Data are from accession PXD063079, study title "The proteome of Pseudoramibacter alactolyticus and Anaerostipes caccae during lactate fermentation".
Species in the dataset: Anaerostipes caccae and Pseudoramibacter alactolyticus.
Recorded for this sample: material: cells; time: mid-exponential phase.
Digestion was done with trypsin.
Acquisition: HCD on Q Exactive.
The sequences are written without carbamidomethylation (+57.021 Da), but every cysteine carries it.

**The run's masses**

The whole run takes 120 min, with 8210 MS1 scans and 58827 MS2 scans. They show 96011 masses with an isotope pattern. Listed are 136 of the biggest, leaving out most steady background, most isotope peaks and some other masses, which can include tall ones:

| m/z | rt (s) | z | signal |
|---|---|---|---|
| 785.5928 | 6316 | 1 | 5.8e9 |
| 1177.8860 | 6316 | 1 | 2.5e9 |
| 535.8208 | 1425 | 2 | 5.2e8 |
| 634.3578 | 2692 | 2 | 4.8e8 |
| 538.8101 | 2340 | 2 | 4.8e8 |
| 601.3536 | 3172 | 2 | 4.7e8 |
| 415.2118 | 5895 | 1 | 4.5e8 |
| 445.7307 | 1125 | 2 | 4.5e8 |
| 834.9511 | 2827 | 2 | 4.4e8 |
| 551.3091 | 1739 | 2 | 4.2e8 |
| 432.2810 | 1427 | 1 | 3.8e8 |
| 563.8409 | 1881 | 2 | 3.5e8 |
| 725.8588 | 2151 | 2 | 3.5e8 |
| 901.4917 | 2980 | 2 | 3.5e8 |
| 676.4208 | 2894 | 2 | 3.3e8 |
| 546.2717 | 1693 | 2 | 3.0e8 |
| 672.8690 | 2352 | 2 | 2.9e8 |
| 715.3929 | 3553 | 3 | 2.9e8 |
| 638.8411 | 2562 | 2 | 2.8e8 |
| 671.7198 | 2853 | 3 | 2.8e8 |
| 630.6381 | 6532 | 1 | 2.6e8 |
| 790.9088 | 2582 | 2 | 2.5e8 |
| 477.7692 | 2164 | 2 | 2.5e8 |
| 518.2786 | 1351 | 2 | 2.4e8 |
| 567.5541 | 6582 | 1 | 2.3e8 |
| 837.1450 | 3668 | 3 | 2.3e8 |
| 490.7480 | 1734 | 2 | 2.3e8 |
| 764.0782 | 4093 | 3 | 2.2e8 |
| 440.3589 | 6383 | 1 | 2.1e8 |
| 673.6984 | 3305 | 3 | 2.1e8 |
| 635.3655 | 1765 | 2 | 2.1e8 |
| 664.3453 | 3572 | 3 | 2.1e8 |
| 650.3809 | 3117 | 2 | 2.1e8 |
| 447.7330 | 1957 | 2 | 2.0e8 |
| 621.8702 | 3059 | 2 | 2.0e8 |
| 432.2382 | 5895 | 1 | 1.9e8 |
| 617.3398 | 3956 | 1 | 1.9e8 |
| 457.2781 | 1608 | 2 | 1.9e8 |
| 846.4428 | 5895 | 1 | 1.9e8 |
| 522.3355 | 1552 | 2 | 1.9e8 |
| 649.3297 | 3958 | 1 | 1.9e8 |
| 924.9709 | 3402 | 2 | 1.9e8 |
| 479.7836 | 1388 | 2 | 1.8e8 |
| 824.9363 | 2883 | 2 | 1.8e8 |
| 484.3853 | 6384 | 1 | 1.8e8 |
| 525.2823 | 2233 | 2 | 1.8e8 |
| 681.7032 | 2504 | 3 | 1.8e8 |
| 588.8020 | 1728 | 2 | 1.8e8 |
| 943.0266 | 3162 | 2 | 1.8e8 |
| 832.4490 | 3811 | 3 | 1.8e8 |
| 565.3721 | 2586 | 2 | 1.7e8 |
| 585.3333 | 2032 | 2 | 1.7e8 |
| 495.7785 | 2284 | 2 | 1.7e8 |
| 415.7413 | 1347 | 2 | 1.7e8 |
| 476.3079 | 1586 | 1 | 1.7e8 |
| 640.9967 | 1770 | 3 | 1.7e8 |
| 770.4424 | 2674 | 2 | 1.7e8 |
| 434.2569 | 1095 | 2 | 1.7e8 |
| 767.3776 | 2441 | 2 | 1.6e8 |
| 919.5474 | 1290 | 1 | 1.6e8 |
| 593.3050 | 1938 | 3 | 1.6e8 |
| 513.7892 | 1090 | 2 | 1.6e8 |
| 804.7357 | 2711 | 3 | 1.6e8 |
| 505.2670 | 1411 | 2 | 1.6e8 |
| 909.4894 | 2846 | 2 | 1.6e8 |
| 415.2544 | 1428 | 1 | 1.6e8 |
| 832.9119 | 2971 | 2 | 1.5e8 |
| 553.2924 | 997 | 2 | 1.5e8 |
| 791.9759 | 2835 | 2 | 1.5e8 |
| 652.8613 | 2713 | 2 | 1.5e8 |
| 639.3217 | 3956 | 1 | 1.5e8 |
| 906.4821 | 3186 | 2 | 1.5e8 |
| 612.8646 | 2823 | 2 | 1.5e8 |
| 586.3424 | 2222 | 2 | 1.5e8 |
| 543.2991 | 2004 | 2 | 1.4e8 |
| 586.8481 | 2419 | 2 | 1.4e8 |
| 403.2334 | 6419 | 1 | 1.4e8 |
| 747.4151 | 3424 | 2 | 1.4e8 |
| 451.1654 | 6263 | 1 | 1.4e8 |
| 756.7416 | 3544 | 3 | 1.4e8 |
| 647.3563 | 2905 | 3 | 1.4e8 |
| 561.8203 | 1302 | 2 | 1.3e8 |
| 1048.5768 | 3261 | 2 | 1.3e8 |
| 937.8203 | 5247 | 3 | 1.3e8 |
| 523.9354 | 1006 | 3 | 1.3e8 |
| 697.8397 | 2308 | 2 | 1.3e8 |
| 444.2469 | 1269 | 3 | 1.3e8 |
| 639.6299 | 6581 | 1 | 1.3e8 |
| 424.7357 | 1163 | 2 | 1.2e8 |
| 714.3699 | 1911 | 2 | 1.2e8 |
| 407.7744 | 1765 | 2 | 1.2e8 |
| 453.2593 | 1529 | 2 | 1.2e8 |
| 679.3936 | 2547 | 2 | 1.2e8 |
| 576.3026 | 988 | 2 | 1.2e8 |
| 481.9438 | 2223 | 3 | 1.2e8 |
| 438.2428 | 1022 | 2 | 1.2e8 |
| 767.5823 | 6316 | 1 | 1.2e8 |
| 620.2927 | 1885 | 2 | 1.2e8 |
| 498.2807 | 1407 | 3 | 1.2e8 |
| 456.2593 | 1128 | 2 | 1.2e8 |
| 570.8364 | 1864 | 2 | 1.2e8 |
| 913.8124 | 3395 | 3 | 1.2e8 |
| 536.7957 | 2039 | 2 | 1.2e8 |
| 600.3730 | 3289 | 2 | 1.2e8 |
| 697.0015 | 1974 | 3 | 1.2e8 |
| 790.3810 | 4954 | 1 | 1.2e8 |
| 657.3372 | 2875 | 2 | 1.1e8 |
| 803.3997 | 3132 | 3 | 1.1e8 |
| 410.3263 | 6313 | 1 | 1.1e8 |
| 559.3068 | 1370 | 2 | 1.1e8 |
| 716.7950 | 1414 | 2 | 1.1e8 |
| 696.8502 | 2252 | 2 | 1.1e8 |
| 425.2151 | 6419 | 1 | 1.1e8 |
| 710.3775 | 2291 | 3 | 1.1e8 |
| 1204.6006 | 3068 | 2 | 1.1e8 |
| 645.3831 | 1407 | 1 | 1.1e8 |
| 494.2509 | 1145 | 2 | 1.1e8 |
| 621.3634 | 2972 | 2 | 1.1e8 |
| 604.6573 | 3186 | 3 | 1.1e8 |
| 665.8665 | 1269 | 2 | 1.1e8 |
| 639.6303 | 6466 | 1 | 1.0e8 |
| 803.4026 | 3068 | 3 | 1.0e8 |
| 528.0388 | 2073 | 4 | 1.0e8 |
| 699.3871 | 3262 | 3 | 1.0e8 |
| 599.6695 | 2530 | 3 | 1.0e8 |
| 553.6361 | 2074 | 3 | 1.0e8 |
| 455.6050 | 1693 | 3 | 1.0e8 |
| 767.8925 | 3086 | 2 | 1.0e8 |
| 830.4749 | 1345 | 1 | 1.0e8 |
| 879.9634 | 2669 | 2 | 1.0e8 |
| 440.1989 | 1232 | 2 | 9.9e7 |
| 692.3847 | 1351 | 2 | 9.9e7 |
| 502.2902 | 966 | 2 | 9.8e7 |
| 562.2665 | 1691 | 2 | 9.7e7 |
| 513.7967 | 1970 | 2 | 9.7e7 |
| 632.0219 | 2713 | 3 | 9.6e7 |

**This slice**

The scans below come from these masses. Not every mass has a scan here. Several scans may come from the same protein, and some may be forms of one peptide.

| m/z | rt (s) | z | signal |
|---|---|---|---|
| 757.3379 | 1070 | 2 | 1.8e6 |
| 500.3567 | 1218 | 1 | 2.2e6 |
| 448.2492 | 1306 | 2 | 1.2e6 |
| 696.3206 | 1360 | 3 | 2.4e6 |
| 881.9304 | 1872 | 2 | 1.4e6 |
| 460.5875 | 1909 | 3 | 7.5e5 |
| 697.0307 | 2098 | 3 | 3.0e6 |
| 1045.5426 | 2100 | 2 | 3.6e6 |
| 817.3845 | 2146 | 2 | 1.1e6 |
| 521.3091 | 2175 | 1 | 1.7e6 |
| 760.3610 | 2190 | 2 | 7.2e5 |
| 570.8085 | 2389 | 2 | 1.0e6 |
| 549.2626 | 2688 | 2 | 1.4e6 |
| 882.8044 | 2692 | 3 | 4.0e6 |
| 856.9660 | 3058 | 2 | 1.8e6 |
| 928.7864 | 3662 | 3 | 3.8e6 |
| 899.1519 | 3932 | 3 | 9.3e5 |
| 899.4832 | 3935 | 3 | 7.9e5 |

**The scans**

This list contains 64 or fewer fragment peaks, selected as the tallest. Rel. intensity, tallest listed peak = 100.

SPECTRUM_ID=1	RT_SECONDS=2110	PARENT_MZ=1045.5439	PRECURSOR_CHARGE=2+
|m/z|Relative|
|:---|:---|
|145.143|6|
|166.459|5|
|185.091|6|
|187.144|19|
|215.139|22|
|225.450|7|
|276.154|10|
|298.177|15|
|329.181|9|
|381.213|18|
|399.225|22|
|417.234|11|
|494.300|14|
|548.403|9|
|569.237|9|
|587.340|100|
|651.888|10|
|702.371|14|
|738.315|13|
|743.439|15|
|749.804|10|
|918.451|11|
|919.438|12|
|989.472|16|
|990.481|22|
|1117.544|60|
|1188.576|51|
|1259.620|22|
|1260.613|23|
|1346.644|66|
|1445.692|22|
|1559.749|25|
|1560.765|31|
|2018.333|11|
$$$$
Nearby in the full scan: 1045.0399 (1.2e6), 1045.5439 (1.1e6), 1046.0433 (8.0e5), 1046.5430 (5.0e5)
Suggested sequence: TITTLNVSAAGAATDDPTIEK with an M+1 precursor
How sure: 99%
From: Prepilin-type cleavage/methylation N-terminal domain protein (ANACAC_01298, B0MCK7, Anaerostipes caccae)
Annotation:
mz,ion
276.154,y_2
587.340,y_5
702.371,y_6
918.451,y_8
989.472,y_9
1117.544,y_11
1188.576,y_12
1259.620,y_13
1346.644,y_14
1445.692,y_15
1559.749,y_16
215.139,b_2
417.234,b_4
743.439,b_7
298.177,b_3-H2O
399.225,b_4-H2O
187.144,a_2
329.181,int. TLN
990.481,y_9 13C
1260.613,y_13 13C
1560.765,y_16 13C

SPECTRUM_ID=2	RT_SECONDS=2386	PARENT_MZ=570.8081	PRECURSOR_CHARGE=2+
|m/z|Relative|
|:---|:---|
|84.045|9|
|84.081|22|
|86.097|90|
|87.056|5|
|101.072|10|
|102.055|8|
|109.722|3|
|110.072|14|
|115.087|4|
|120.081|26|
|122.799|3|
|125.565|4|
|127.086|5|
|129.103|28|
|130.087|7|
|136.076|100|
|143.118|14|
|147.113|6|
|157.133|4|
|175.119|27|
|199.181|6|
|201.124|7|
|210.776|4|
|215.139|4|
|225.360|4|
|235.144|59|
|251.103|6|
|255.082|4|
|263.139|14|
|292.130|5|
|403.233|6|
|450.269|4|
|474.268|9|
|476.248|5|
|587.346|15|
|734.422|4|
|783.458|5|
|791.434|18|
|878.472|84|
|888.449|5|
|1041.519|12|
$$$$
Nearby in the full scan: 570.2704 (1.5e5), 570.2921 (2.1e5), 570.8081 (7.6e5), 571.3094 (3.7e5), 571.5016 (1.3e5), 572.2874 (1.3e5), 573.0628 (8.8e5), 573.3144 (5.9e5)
Suggested sequence: VYSGFLALDR
How sure: 99%
From: ABC transporter, ATP-binding protein (ANACAC_00926, B0MBY3, Anaerostipes caccae)
Annotation:
mz,ion
175.119,y_1
403.233,y_3
474.268,y_4
587.346,y_5
734.422,y_6
791.434,y_7
878.472,y_8
1041.519,y_9
263.139,b_2
235.144,a_2
251.103,int. YS
292.130,int. SGF
86.097,immonium L/I
120.081,immonium F
136.076,immonium Y

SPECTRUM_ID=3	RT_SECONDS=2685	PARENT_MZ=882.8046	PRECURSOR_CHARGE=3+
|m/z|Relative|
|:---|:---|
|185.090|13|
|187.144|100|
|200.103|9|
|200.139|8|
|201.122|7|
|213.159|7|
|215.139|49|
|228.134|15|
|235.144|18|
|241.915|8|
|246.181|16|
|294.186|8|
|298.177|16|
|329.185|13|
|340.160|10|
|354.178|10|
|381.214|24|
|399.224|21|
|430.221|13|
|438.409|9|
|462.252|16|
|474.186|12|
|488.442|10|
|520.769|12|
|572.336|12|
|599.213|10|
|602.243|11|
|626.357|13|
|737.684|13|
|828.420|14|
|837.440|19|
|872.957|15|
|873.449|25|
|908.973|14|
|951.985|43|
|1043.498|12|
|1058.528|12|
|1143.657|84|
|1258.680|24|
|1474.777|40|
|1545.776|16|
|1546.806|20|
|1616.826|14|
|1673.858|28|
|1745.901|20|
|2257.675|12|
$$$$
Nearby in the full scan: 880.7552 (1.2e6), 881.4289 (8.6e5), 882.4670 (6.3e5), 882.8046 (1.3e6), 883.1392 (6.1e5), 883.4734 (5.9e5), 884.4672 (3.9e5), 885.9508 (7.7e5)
Suggested sequence: TITTLNVSAAGAATDDPTIEKLSEVK with an M+1 precursor
How sure: 90%
From: Prepilin-type cleavage/methylation N-terminal domain protein (ANACAC_01298, B0MCK7, Anaerostipes caccae)
Annotation:
mz,ion
246.181,y_2
462.252,y_4
1143.657,y_10
572.336,y_10++
1258.680,y_11
1474.777,y_13
1545.776,y_14
1616.826,y_15
1673.858,y_16
837.440,y_16++
872.957,y_17++
951.985,y_19++
1058.528,y_21++
215.139,b_2
828.420,y_16-H2O++
298.177,b_3-H2O
399.224,b_4-H2O
626.357,b_6-H2O
187.144,a_2
200.103,int. AAG
200.139,int. LN-CO
201.122,int. LS
228.134,int. LN

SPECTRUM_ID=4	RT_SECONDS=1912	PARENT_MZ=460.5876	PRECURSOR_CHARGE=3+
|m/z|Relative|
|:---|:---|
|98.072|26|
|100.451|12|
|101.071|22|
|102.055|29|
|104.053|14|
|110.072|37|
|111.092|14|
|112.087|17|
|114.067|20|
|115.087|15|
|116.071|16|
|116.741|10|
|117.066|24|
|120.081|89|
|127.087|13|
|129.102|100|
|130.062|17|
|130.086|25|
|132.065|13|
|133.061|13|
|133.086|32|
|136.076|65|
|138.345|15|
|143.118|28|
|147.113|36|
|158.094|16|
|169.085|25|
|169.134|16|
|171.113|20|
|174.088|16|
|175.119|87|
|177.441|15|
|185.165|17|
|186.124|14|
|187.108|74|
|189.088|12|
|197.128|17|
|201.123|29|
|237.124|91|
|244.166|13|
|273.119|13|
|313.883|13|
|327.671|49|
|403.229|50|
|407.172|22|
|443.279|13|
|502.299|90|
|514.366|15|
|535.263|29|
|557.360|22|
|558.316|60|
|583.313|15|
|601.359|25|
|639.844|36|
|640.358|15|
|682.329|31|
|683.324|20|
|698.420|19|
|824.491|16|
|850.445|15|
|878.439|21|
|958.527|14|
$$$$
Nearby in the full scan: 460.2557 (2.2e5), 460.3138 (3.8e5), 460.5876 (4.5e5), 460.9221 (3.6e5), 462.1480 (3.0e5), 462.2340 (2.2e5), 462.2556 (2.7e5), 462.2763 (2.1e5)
Suggested sequence: TYNRFPVVLDR
How sure: 99%
From: Acetylornithine aminotransferase (argD, B0MCG1, Anaerostipes caccae)
Annotation:
mz,ion
175.119,y_1
403.229,y_3
502.299,y_4
601.359,y_5
698.420,y_6
558.316,y_9++
639.844,y_10++
535.263,b_4
682.329,b_5
878.439,b_7
158.094,y_1-NH3
273.119,y_2-NH3
237.124,a_2
169.134,int. PV-CO
197.128,int. PV
112.087,immonium R-NH3
120.081,immonium F
136.076,immonium Y

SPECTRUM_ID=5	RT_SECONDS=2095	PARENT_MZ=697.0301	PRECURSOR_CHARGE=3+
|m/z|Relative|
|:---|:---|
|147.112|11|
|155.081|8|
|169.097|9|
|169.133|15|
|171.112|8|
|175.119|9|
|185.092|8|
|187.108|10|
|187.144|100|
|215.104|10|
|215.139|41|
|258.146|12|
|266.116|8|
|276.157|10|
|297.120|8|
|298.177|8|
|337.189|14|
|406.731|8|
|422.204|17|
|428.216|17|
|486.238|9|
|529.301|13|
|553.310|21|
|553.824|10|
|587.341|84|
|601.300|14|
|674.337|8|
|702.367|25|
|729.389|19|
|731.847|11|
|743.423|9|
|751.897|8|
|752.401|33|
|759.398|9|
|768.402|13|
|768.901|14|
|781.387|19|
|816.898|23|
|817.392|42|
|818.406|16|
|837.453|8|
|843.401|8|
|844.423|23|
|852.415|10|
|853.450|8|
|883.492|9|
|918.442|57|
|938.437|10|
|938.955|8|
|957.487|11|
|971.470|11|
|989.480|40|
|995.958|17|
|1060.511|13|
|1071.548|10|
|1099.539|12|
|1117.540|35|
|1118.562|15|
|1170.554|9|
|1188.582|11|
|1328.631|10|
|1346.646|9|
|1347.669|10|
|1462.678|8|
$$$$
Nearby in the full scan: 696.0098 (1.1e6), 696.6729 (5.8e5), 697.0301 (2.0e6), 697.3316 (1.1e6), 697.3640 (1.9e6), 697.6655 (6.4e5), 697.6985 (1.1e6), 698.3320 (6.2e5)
Suggested sequence: TITTLNVSAAGAATDDPTIEK
How sure: 99%
From: Prepilin-type cleavage/methylation N-terminal domain protein (ANACAC_01298, B0MCK7, Anaerostipes caccae)
Annotation:
mz,ion
147.112,y_1
276.157,y_2
587.341,y_5
702.367,y_6
817.392,y_7
918.442,y_8
989.480,y_9
1060.511,y_10
1117.540,y_11
1188.582,y_12
1346.646,y_14
215.139,b_2
743.423,b_7
258.146,y_2-H2O
971.470,y_9-H2O
486.238,y_9-H2O++
1099.539,y_11-H2O
1170.554,y_12-H2O
1328.631,y_14-H2O
298.177,b_3-H2O
883.492,b_9-H2O
187.144,a_2
169.097,int. VS-H2O
187.108,int. VS
Another precursor seems to contribute: VDGNAAVDFENIDKAPEER (3+), giving y_1 175.119, b_2 215.104, y_6 729.389, y_7 844.423, y_9 1071.548, y_12 1462.678

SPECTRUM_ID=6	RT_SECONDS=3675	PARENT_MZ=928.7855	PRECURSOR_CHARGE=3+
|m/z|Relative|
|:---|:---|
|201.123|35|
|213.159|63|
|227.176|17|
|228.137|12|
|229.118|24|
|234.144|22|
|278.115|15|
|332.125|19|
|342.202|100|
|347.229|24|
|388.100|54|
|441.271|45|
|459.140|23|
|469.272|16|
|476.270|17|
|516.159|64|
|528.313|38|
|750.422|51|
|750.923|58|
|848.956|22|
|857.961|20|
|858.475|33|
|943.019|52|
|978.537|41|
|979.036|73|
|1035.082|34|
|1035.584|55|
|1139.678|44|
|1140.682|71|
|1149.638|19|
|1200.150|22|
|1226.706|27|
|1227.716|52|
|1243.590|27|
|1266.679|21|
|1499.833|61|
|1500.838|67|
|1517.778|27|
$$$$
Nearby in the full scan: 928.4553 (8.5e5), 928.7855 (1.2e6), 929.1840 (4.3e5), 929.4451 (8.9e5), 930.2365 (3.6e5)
Suggested sequence: not identified

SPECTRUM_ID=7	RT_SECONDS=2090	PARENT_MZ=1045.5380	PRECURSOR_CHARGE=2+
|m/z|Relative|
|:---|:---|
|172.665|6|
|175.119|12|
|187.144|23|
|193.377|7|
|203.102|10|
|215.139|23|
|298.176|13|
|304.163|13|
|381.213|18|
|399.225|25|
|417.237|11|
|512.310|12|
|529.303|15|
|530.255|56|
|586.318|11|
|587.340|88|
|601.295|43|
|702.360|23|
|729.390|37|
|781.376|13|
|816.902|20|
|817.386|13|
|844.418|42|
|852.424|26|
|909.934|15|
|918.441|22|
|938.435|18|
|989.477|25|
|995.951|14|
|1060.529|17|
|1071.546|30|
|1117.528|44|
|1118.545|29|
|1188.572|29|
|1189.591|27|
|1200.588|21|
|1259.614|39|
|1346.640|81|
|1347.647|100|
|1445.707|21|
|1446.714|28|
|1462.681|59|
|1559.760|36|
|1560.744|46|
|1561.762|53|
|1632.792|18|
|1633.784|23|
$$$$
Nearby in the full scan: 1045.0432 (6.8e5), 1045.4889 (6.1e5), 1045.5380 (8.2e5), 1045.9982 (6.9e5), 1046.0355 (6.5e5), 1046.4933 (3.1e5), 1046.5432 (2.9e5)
Suggested sequence: TITTLNVSAAGAATDDPTIEK with an M+1 precursor
How sure: 95%
From: Prepilin-type cleavage/methylation N-terminal domain protein (ANACAC_01298, B0MCK7, Anaerostipes caccae)
Annotation:
mz,ion
587.340,y_5
702.360,y_6
817.386,y_7
918.441,y_8
989.477,y_9
1060.529,y_10
1117.528,y_11
1188.572,y_12
1259.614,y_13
1346.640,y_14
1445.707,y_15
1559.760,y_16
215.139,b_2
417.237,b_4
298.176,b_3-H2O
399.225,b_4-H2O
512.310,b_5-H2O
187.144,a_2
203.102,int. TT
1347.647,y_14 13C
1446.714,y_15 13C

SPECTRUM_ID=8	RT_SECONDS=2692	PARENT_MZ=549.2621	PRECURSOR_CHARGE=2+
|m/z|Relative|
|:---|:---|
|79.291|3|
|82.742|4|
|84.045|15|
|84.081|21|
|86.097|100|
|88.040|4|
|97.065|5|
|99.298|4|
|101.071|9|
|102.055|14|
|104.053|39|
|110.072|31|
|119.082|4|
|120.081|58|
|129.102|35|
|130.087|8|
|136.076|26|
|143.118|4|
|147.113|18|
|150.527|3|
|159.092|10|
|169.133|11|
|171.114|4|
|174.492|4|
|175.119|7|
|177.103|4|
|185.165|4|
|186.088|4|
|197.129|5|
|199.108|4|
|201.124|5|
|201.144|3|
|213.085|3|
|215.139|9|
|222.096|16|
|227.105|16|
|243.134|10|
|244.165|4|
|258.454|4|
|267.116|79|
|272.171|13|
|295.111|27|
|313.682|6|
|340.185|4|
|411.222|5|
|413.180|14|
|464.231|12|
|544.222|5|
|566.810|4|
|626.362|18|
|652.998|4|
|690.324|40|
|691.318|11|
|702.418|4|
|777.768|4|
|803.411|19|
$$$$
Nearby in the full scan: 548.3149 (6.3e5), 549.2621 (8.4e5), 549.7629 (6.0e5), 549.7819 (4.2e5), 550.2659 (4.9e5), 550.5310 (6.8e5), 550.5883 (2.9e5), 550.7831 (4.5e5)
Suggested sequence: MYLPEWMK
How sure: 90%
From: ABC transporter, ATP-binding protein (ANACAC_00926, B0MBY3, Anaerostipes caccae)
Annotation:
mz,ion
147.113,y_1
464.231,y_3
690.324,y_5
803.411,y_6
295.111,b_2
129.102,y_1-H2O
130.087,y_1-NH3
267.116,a_2
199.108,int. PE-CO
227.105,int. PE
340.185,int. LPE
413.180,int. PEW
544.222,int. PEWM
84.045,immonium E-H2O
84.081,immonium K-NH3
86.097,immonium L/I
102.055,immonium E
104.053,immonium M
136.076,immonium Y
159.092,immonium W

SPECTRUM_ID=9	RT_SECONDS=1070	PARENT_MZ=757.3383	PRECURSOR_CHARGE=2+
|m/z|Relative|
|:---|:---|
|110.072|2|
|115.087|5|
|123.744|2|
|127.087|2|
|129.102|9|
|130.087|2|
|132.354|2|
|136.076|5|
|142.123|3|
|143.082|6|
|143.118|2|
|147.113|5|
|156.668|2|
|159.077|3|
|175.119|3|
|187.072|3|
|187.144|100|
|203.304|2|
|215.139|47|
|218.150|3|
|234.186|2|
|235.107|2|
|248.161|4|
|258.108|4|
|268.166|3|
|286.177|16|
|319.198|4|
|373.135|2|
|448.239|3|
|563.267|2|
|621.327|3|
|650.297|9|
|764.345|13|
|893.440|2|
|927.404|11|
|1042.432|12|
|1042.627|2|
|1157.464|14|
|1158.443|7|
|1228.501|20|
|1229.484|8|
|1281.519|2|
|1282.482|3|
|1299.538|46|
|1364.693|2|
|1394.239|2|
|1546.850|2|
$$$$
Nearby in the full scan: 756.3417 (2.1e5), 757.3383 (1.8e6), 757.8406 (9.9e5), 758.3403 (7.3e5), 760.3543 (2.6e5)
Suggested sequence: TIAADDYNSDEATK
How sure: 99%
From: Prepilin-type cleavage/methylation N-terminal domain protein (ANACAC_01298, B0MCK7, Anaerostipes caccae)
Annotation:
mz,ion
147.113,y_1
248.161,y_2
319.198,y_3
448.239,y_4
563.267,y_5
650.297,y_6
764.345,y_7
927.404,y_8
1042.432,y_9
1157.464,y_10
1228.501,y_11
1299.538,y_12
215.139,b_2
286.177,b_3
129.102,y_1-H2O
130.087,y_1-NH3
1281.519,y_12-H2O
268.166,b_3-H2O
187.144,a_2
115.087,int. AA-CO
143.082,int. AA
159.077,int. AD-CO
187.072,int. AD
258.108,int. AAD
373.135,int. AADD
136.076,immonium Y

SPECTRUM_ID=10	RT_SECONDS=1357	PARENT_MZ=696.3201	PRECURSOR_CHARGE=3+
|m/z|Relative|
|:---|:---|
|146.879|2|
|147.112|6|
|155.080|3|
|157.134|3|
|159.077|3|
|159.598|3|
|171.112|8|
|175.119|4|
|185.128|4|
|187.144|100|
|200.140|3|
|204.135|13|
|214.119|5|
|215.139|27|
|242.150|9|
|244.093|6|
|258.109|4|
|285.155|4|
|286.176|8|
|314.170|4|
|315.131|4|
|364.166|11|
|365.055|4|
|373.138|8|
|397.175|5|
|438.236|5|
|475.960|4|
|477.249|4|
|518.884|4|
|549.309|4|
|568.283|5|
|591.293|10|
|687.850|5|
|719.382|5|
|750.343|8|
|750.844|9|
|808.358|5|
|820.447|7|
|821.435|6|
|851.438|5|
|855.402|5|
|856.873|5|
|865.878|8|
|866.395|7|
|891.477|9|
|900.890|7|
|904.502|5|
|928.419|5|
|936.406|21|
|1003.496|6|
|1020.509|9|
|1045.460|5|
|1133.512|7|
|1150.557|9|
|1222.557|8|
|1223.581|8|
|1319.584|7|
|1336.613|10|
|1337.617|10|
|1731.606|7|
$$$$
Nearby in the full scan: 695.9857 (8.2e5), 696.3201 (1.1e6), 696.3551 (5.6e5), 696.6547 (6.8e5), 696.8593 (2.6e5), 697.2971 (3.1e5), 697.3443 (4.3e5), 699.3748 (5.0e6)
Suggested sequence: TIAADDYNSDEATKNLCGK with an M+1 precursor
How sure: 99%
From: Prepilin-type cleavage/methylation N-terminal domain protein (ANACAC_01298, B0MCK7, Anaerostipes caccae)
Annotation:
mz,ion
147.112,y_1
204.135,y_2
364.166,y_3
477.249,y_4
591.293,y_5
719.382,y_6
820.447,y_7
891.477,y_8
1020.509,y_9
568.283,y_10++
1222.557,y_11
1336.613,y_12
900.890,y_16++
936.406,y_17++
215.139,b_2
286.176,b_3
750.343,b_7
1003.496,y_9-NH3
1319.584,y_12-NH3
856.873,y_15-NH3++
187.144,a_2
157.134,int. IA-CO
185.128,int. IA
258.109,int. AAD
373.138,int. AADD
1337.617,y_12 13C

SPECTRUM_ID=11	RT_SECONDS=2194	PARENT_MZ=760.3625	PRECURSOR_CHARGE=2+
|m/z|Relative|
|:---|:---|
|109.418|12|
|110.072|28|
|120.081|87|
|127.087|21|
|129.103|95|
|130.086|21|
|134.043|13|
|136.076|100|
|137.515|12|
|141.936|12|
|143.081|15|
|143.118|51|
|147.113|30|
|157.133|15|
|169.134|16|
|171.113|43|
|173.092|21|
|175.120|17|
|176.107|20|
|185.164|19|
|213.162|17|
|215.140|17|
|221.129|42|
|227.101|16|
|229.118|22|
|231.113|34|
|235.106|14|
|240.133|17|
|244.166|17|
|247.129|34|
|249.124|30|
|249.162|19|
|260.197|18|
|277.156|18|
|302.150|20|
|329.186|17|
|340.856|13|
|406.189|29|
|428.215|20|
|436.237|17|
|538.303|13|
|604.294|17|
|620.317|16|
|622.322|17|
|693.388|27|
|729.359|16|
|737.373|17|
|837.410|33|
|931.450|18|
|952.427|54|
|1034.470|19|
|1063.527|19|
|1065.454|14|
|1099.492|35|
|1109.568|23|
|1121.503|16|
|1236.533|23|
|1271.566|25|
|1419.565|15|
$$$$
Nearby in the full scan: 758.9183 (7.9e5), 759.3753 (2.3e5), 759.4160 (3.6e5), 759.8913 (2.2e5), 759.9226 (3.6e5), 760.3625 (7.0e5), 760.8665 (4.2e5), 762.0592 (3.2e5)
Suggested sequence: FTATFDGSAWSTTK
How sure: 99%
From: Prepilin-type cleavage/methylation N-terminal domain protein (ANACAC_01298, B0MCK7, Anaerostipes caccae)
Annotation:
mz,ion
147.113,y_1
436.237,y_4
622.322,y_5
837.410,y_8
952.427,y_9
1099.492,y_10
1271.566,y_12
249.124,b_2
129.103,y_1-H2O
130.086,y_1-NH3
231.113,b_2-H2O
302.150,b_3-H2O
221.129,a_2
120.081,immonium F

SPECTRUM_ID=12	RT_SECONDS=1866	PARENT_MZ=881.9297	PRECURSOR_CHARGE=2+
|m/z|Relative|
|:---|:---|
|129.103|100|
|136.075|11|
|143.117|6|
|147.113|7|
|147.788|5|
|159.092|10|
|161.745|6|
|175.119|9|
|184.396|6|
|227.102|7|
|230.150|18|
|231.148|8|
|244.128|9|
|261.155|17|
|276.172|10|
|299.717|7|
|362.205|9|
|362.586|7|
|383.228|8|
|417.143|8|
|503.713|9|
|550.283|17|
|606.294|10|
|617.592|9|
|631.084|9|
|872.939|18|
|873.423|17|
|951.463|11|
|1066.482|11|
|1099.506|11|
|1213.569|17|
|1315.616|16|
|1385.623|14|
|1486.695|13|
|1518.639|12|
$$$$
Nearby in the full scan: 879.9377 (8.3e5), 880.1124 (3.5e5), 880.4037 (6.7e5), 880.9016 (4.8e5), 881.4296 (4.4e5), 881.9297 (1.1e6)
Suggested sequence: KFTATFDGSAWSTTKN with an M+1 precursor
How sure: 99%
From: Prepilin-type cleavage/methylation N-terminal domain protein (ANACAC_01298, B0MCK7, Anaerostipes caccae)
Annotation:
mz,ion
261.155,y_2
362.205,y_3
550.283,y_5
951.463,y_9
1066.482,y_10
1213.569,y_11
1385.623,y_13
1486.695,y_14
276.172,b_2
244.128,y_2-NH3
159.092,immonium W

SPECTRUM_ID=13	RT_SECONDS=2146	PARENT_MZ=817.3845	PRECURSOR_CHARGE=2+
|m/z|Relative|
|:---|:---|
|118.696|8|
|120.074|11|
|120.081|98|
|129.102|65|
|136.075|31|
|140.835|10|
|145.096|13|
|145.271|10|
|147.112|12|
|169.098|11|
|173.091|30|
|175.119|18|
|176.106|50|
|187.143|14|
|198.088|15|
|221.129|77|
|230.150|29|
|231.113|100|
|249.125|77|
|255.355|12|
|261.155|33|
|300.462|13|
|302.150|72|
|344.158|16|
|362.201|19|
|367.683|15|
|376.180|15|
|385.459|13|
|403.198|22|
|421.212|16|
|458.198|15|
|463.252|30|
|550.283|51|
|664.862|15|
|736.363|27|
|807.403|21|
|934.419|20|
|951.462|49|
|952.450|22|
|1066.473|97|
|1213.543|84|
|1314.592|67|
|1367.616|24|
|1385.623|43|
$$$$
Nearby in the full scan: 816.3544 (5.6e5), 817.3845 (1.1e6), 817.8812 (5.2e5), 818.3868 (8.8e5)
Relative to scan 11, this peptide measures about 114.04 Da heavier. The peaks in common include scan 11's b_2. Moved by the same mass: scan 11's y_1 to 261.155 (y_2 here), y_4 to 550.283 (y_5 here), y_5 to 736.363 (y_6 here), y_8 to 951.462 (y_9 here), y_9 to 1066.473 (y_10 here).
Suggested sequence: FTATFDGSAWSTTKN
How sure: 99%
From: Prepilin-type cleavage/methylation N-terminal domain protein (ANACAC_01298, B0MCK7, Anaerostipes caccae)
Annotation:
mz,ion
261.155,y_2
362.201,y_3
463.252,y_4
550.283,y_5
736.363,y_6
807.403,y_7
951.462,y_9
1066.473,y_10
1213.543,y_11
1314.592,y_12
1385.623,y_13
249.125,b_2
421.212,b_4
934.419,y_9-NH3
1367.616,y_13-H2O
231.113,b_2-H2O
302.150,b_3-H2O
403.198,b_4-H2O
221.129,a_2
145.096,int. TA-CO
173.091,int. TA
230.150,int. TK
120.081,immonium F

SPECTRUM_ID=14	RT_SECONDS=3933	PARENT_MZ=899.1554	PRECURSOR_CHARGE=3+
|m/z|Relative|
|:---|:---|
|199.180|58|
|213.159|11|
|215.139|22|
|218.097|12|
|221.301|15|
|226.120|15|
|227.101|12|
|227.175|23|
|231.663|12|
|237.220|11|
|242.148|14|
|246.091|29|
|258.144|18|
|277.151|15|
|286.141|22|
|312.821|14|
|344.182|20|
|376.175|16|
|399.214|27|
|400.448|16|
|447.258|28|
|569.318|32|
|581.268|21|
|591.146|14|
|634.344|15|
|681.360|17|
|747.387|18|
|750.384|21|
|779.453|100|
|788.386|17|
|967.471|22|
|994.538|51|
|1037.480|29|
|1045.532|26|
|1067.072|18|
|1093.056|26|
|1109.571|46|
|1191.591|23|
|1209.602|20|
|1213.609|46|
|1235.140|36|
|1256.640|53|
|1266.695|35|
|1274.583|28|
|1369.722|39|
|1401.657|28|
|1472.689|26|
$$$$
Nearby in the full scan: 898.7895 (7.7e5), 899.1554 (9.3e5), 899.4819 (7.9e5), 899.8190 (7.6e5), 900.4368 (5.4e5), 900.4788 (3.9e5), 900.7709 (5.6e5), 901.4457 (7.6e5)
Suggested sequence: LIN(+0.98)GLLTATEGEILFDSQPLGIHSR
How sure: 70%
Alternatives: LINGLLTATEGEILFDSQPLGIHSR with an M+1 precursor (confidence 20%)
A deamidated peptide is hard to tell from a heavier isotope of the unmodified one.
From: ABC transporter, ATP-binding protein (ANACAC_00926, B0MBY3, Anaerostipes caccae)
Annotation (best match):
mz,ion
399.214,y_3
569.318,y_5
779.453,y_7
994.538,y_9
1109.571,y_10
1256.640,y_11
1369.722,y_12
1235.140,y_23++
227.175,b_2
199.180,a_2
215.139,int. LT
226.120,int. QP
286.141,int. IN(+0.98)G

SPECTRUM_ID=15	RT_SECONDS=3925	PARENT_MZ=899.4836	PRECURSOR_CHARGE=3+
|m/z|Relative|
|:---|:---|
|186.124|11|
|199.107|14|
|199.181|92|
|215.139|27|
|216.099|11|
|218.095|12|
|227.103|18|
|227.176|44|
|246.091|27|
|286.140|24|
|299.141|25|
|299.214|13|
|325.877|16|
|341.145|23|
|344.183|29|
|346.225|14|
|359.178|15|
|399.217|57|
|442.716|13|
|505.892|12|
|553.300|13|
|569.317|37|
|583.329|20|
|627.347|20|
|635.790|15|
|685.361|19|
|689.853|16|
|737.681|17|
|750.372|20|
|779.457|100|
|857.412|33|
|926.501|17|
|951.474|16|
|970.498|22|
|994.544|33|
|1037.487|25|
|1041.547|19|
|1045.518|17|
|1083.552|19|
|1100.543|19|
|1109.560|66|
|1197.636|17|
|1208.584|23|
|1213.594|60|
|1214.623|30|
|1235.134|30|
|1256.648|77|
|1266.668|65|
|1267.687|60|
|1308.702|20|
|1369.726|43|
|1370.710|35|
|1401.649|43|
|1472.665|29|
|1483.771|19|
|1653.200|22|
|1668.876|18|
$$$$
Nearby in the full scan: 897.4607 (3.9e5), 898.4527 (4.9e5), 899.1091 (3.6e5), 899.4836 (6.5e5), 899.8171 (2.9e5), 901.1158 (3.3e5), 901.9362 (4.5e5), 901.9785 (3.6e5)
Suggested sequence: LIN(+0.98)GLLTATEGEILFDSQPLGIHSR with an M+1 precursor
How sure: 90%
From: ABC transporter, ATP-binding protein (ANACAC_00926, B0MBY3, Anaerostipes caccae)
Annotation:
mz,ion
569.317,y_5
779.457,y_7
994.544,y_9
1109.560,y_10
1256.648,y_11
1369.726,y_12
685.361,y_12++
1668.876,y_15
1235.134,y_23++
227.176,b_2
1083.552,y_20-H2O++
1308.702,b_13-H2O
199.181,a_2
286.140,int. IN(+0.98)G

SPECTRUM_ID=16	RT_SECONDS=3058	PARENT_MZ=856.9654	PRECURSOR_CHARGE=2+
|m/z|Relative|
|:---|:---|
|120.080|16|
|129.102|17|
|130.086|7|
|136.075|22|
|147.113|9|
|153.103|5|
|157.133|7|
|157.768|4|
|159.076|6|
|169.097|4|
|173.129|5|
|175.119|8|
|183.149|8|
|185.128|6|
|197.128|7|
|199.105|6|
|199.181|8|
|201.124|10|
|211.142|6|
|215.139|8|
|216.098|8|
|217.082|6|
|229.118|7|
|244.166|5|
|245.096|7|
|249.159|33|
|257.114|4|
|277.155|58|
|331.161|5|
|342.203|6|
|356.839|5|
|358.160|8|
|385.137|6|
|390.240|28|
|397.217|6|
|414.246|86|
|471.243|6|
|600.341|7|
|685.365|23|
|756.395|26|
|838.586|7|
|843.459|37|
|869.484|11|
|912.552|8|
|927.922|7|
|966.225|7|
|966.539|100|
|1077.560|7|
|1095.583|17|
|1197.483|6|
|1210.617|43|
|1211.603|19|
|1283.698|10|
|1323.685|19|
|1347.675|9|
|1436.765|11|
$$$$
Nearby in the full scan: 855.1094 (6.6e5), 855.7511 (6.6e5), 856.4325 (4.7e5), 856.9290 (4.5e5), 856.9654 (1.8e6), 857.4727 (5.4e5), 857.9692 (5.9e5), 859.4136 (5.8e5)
Suggested sequence: LYLLDEPIAGVDPAAR
How sure: 99%
From: ABC transporter, ATP-binding protein (ANACAC_00926, B0MBY3, Anaerostipes caccae)
Annotation:
mz,ion
175.119,y_1
414.246,y_4
685.365,y_7
756.395,y_8
869.484,y_9
966.539,y_10
1095.583,y_11
1210.617,y_12
1323.685,y_13
1436.765,y_14
277.155,b_2
390.240,b_3
397.217,y_4-NH3
1077.560,y_11-H2O
600.341,b_5-H2O
249.159,a_2
157.133,int. IA-CO
169.097,int. PA
183.149,int. PI-CO
185.128,int. IA
201.124,int. LD-CO
211.142,int. PI
229.118,int. LD
342.203,int. LLD
358.160,int. LDE
471.243,int. LLDE
136.075,immonium Y

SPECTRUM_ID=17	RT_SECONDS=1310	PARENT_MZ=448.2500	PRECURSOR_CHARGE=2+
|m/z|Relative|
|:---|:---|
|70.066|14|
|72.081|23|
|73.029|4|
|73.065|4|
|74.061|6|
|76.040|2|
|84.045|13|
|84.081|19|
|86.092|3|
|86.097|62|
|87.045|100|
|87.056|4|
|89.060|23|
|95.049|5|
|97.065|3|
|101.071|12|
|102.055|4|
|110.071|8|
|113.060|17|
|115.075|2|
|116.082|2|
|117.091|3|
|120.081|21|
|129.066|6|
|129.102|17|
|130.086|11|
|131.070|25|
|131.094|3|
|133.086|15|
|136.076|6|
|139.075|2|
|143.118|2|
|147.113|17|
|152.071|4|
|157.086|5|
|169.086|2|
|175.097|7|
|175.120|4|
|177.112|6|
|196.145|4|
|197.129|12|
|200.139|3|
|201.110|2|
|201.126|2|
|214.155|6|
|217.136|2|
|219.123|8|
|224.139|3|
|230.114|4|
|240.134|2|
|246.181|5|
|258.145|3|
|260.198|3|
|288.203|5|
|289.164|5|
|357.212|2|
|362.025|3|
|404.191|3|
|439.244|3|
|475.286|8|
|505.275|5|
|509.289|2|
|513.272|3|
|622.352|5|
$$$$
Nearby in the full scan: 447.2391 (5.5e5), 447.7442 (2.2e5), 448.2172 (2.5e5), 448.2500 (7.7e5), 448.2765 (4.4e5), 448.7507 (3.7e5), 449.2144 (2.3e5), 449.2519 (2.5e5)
Suggested sequence: unassigned

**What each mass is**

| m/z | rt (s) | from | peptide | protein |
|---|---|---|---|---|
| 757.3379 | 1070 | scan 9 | TIAADDYNSDEATK | Prepilin-type cleavage/methylation N-terminal domain protein (B0MCK7) |
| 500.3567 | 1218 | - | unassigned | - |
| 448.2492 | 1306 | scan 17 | unassigned | - |
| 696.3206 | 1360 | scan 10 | TIAADDYNSDEATKNLCGK with an M+1 precursor | Prepilin-type cleavage/methylation N-terminal domain protein (B0MCK7) |
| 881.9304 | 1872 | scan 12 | KFTATFDGSAWSTTKN with an M+1 precursor | Prepilin-type cleavage/methylation N-terminal domain protein (B0MCK7) |
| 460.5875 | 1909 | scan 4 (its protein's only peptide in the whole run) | TYNRFPVVLDR | argD (rests on one peptide) |
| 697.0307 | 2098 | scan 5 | TITTLNVSAAGAATDDPTIEK | Prepilin-type cleavage/methylation N-terminal domain protein (B0MCK7) |
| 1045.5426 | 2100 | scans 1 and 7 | TITTLNVSAAGAATDDPTIEK with an M+1 precursor | Prepilin-type cleavage/methylation N-terminal domain protein (B0MCK7) |
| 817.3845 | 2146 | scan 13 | FTATFDGSAWSTTKN | Prepilin-type cleavage/methylation N-terminal domain protein (B0MCK7) |
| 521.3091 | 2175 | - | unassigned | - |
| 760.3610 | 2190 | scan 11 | FTATFDGSAWSTTK | Prepilin-type cleavage/methylation N-terminal domain protein (B0MCK7) |
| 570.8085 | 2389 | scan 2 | VYSGFLALDR | ABC transporter, ATP-binding protein (B0MBY3) |
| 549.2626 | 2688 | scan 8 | MYLPEWMK | ABC transporter, ATP-binding protein (B0MBY3) |
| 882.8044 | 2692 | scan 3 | TITTLNVSAAGAATDDPTIEKLSEVK with an M+1 precursor | Prepilin-type cleavage/methylation N-terminal domain protein (B0MCK7) |
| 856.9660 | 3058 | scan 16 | LYLLDEPIAGVDPAAR | ABC transporter, ATP-binding protein (B0MBY3) |
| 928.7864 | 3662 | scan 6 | unassigned | - |
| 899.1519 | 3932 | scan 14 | LIN(+0.98)GLLTATEGEILFDSQPLGIHSR (uncertain) | ABC transporter, ATP-binding protein (B0MBY3) |
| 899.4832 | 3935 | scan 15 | LIN(+0.98)GLLTATEGEILFDSQPLGIHSR with an M+1 precursor | ABC transporter, ATP-binding protein (B0MBY3) |

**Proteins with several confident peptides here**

- Scans 1, 3, 5, 7, 9, 10, 11, 12 and 13: 7 peptides of Prepilin-type cleavage/methylation N-terminal domain protein (ANACAC_01298, B0MCK7, Anaerostipes caccae). These scans cover residues 67-111 and 137-152 of its 152 residues.
- Scans 2, 8, 14, 15 and 16: 4 peptides of ABC transporter, ATP-binding protein (ANACAC_00926, B0MBY3, Anaerostipes caccae). These scans cover residues 18-27, 54-78, 88-95 and 153-168 of its 237 residues.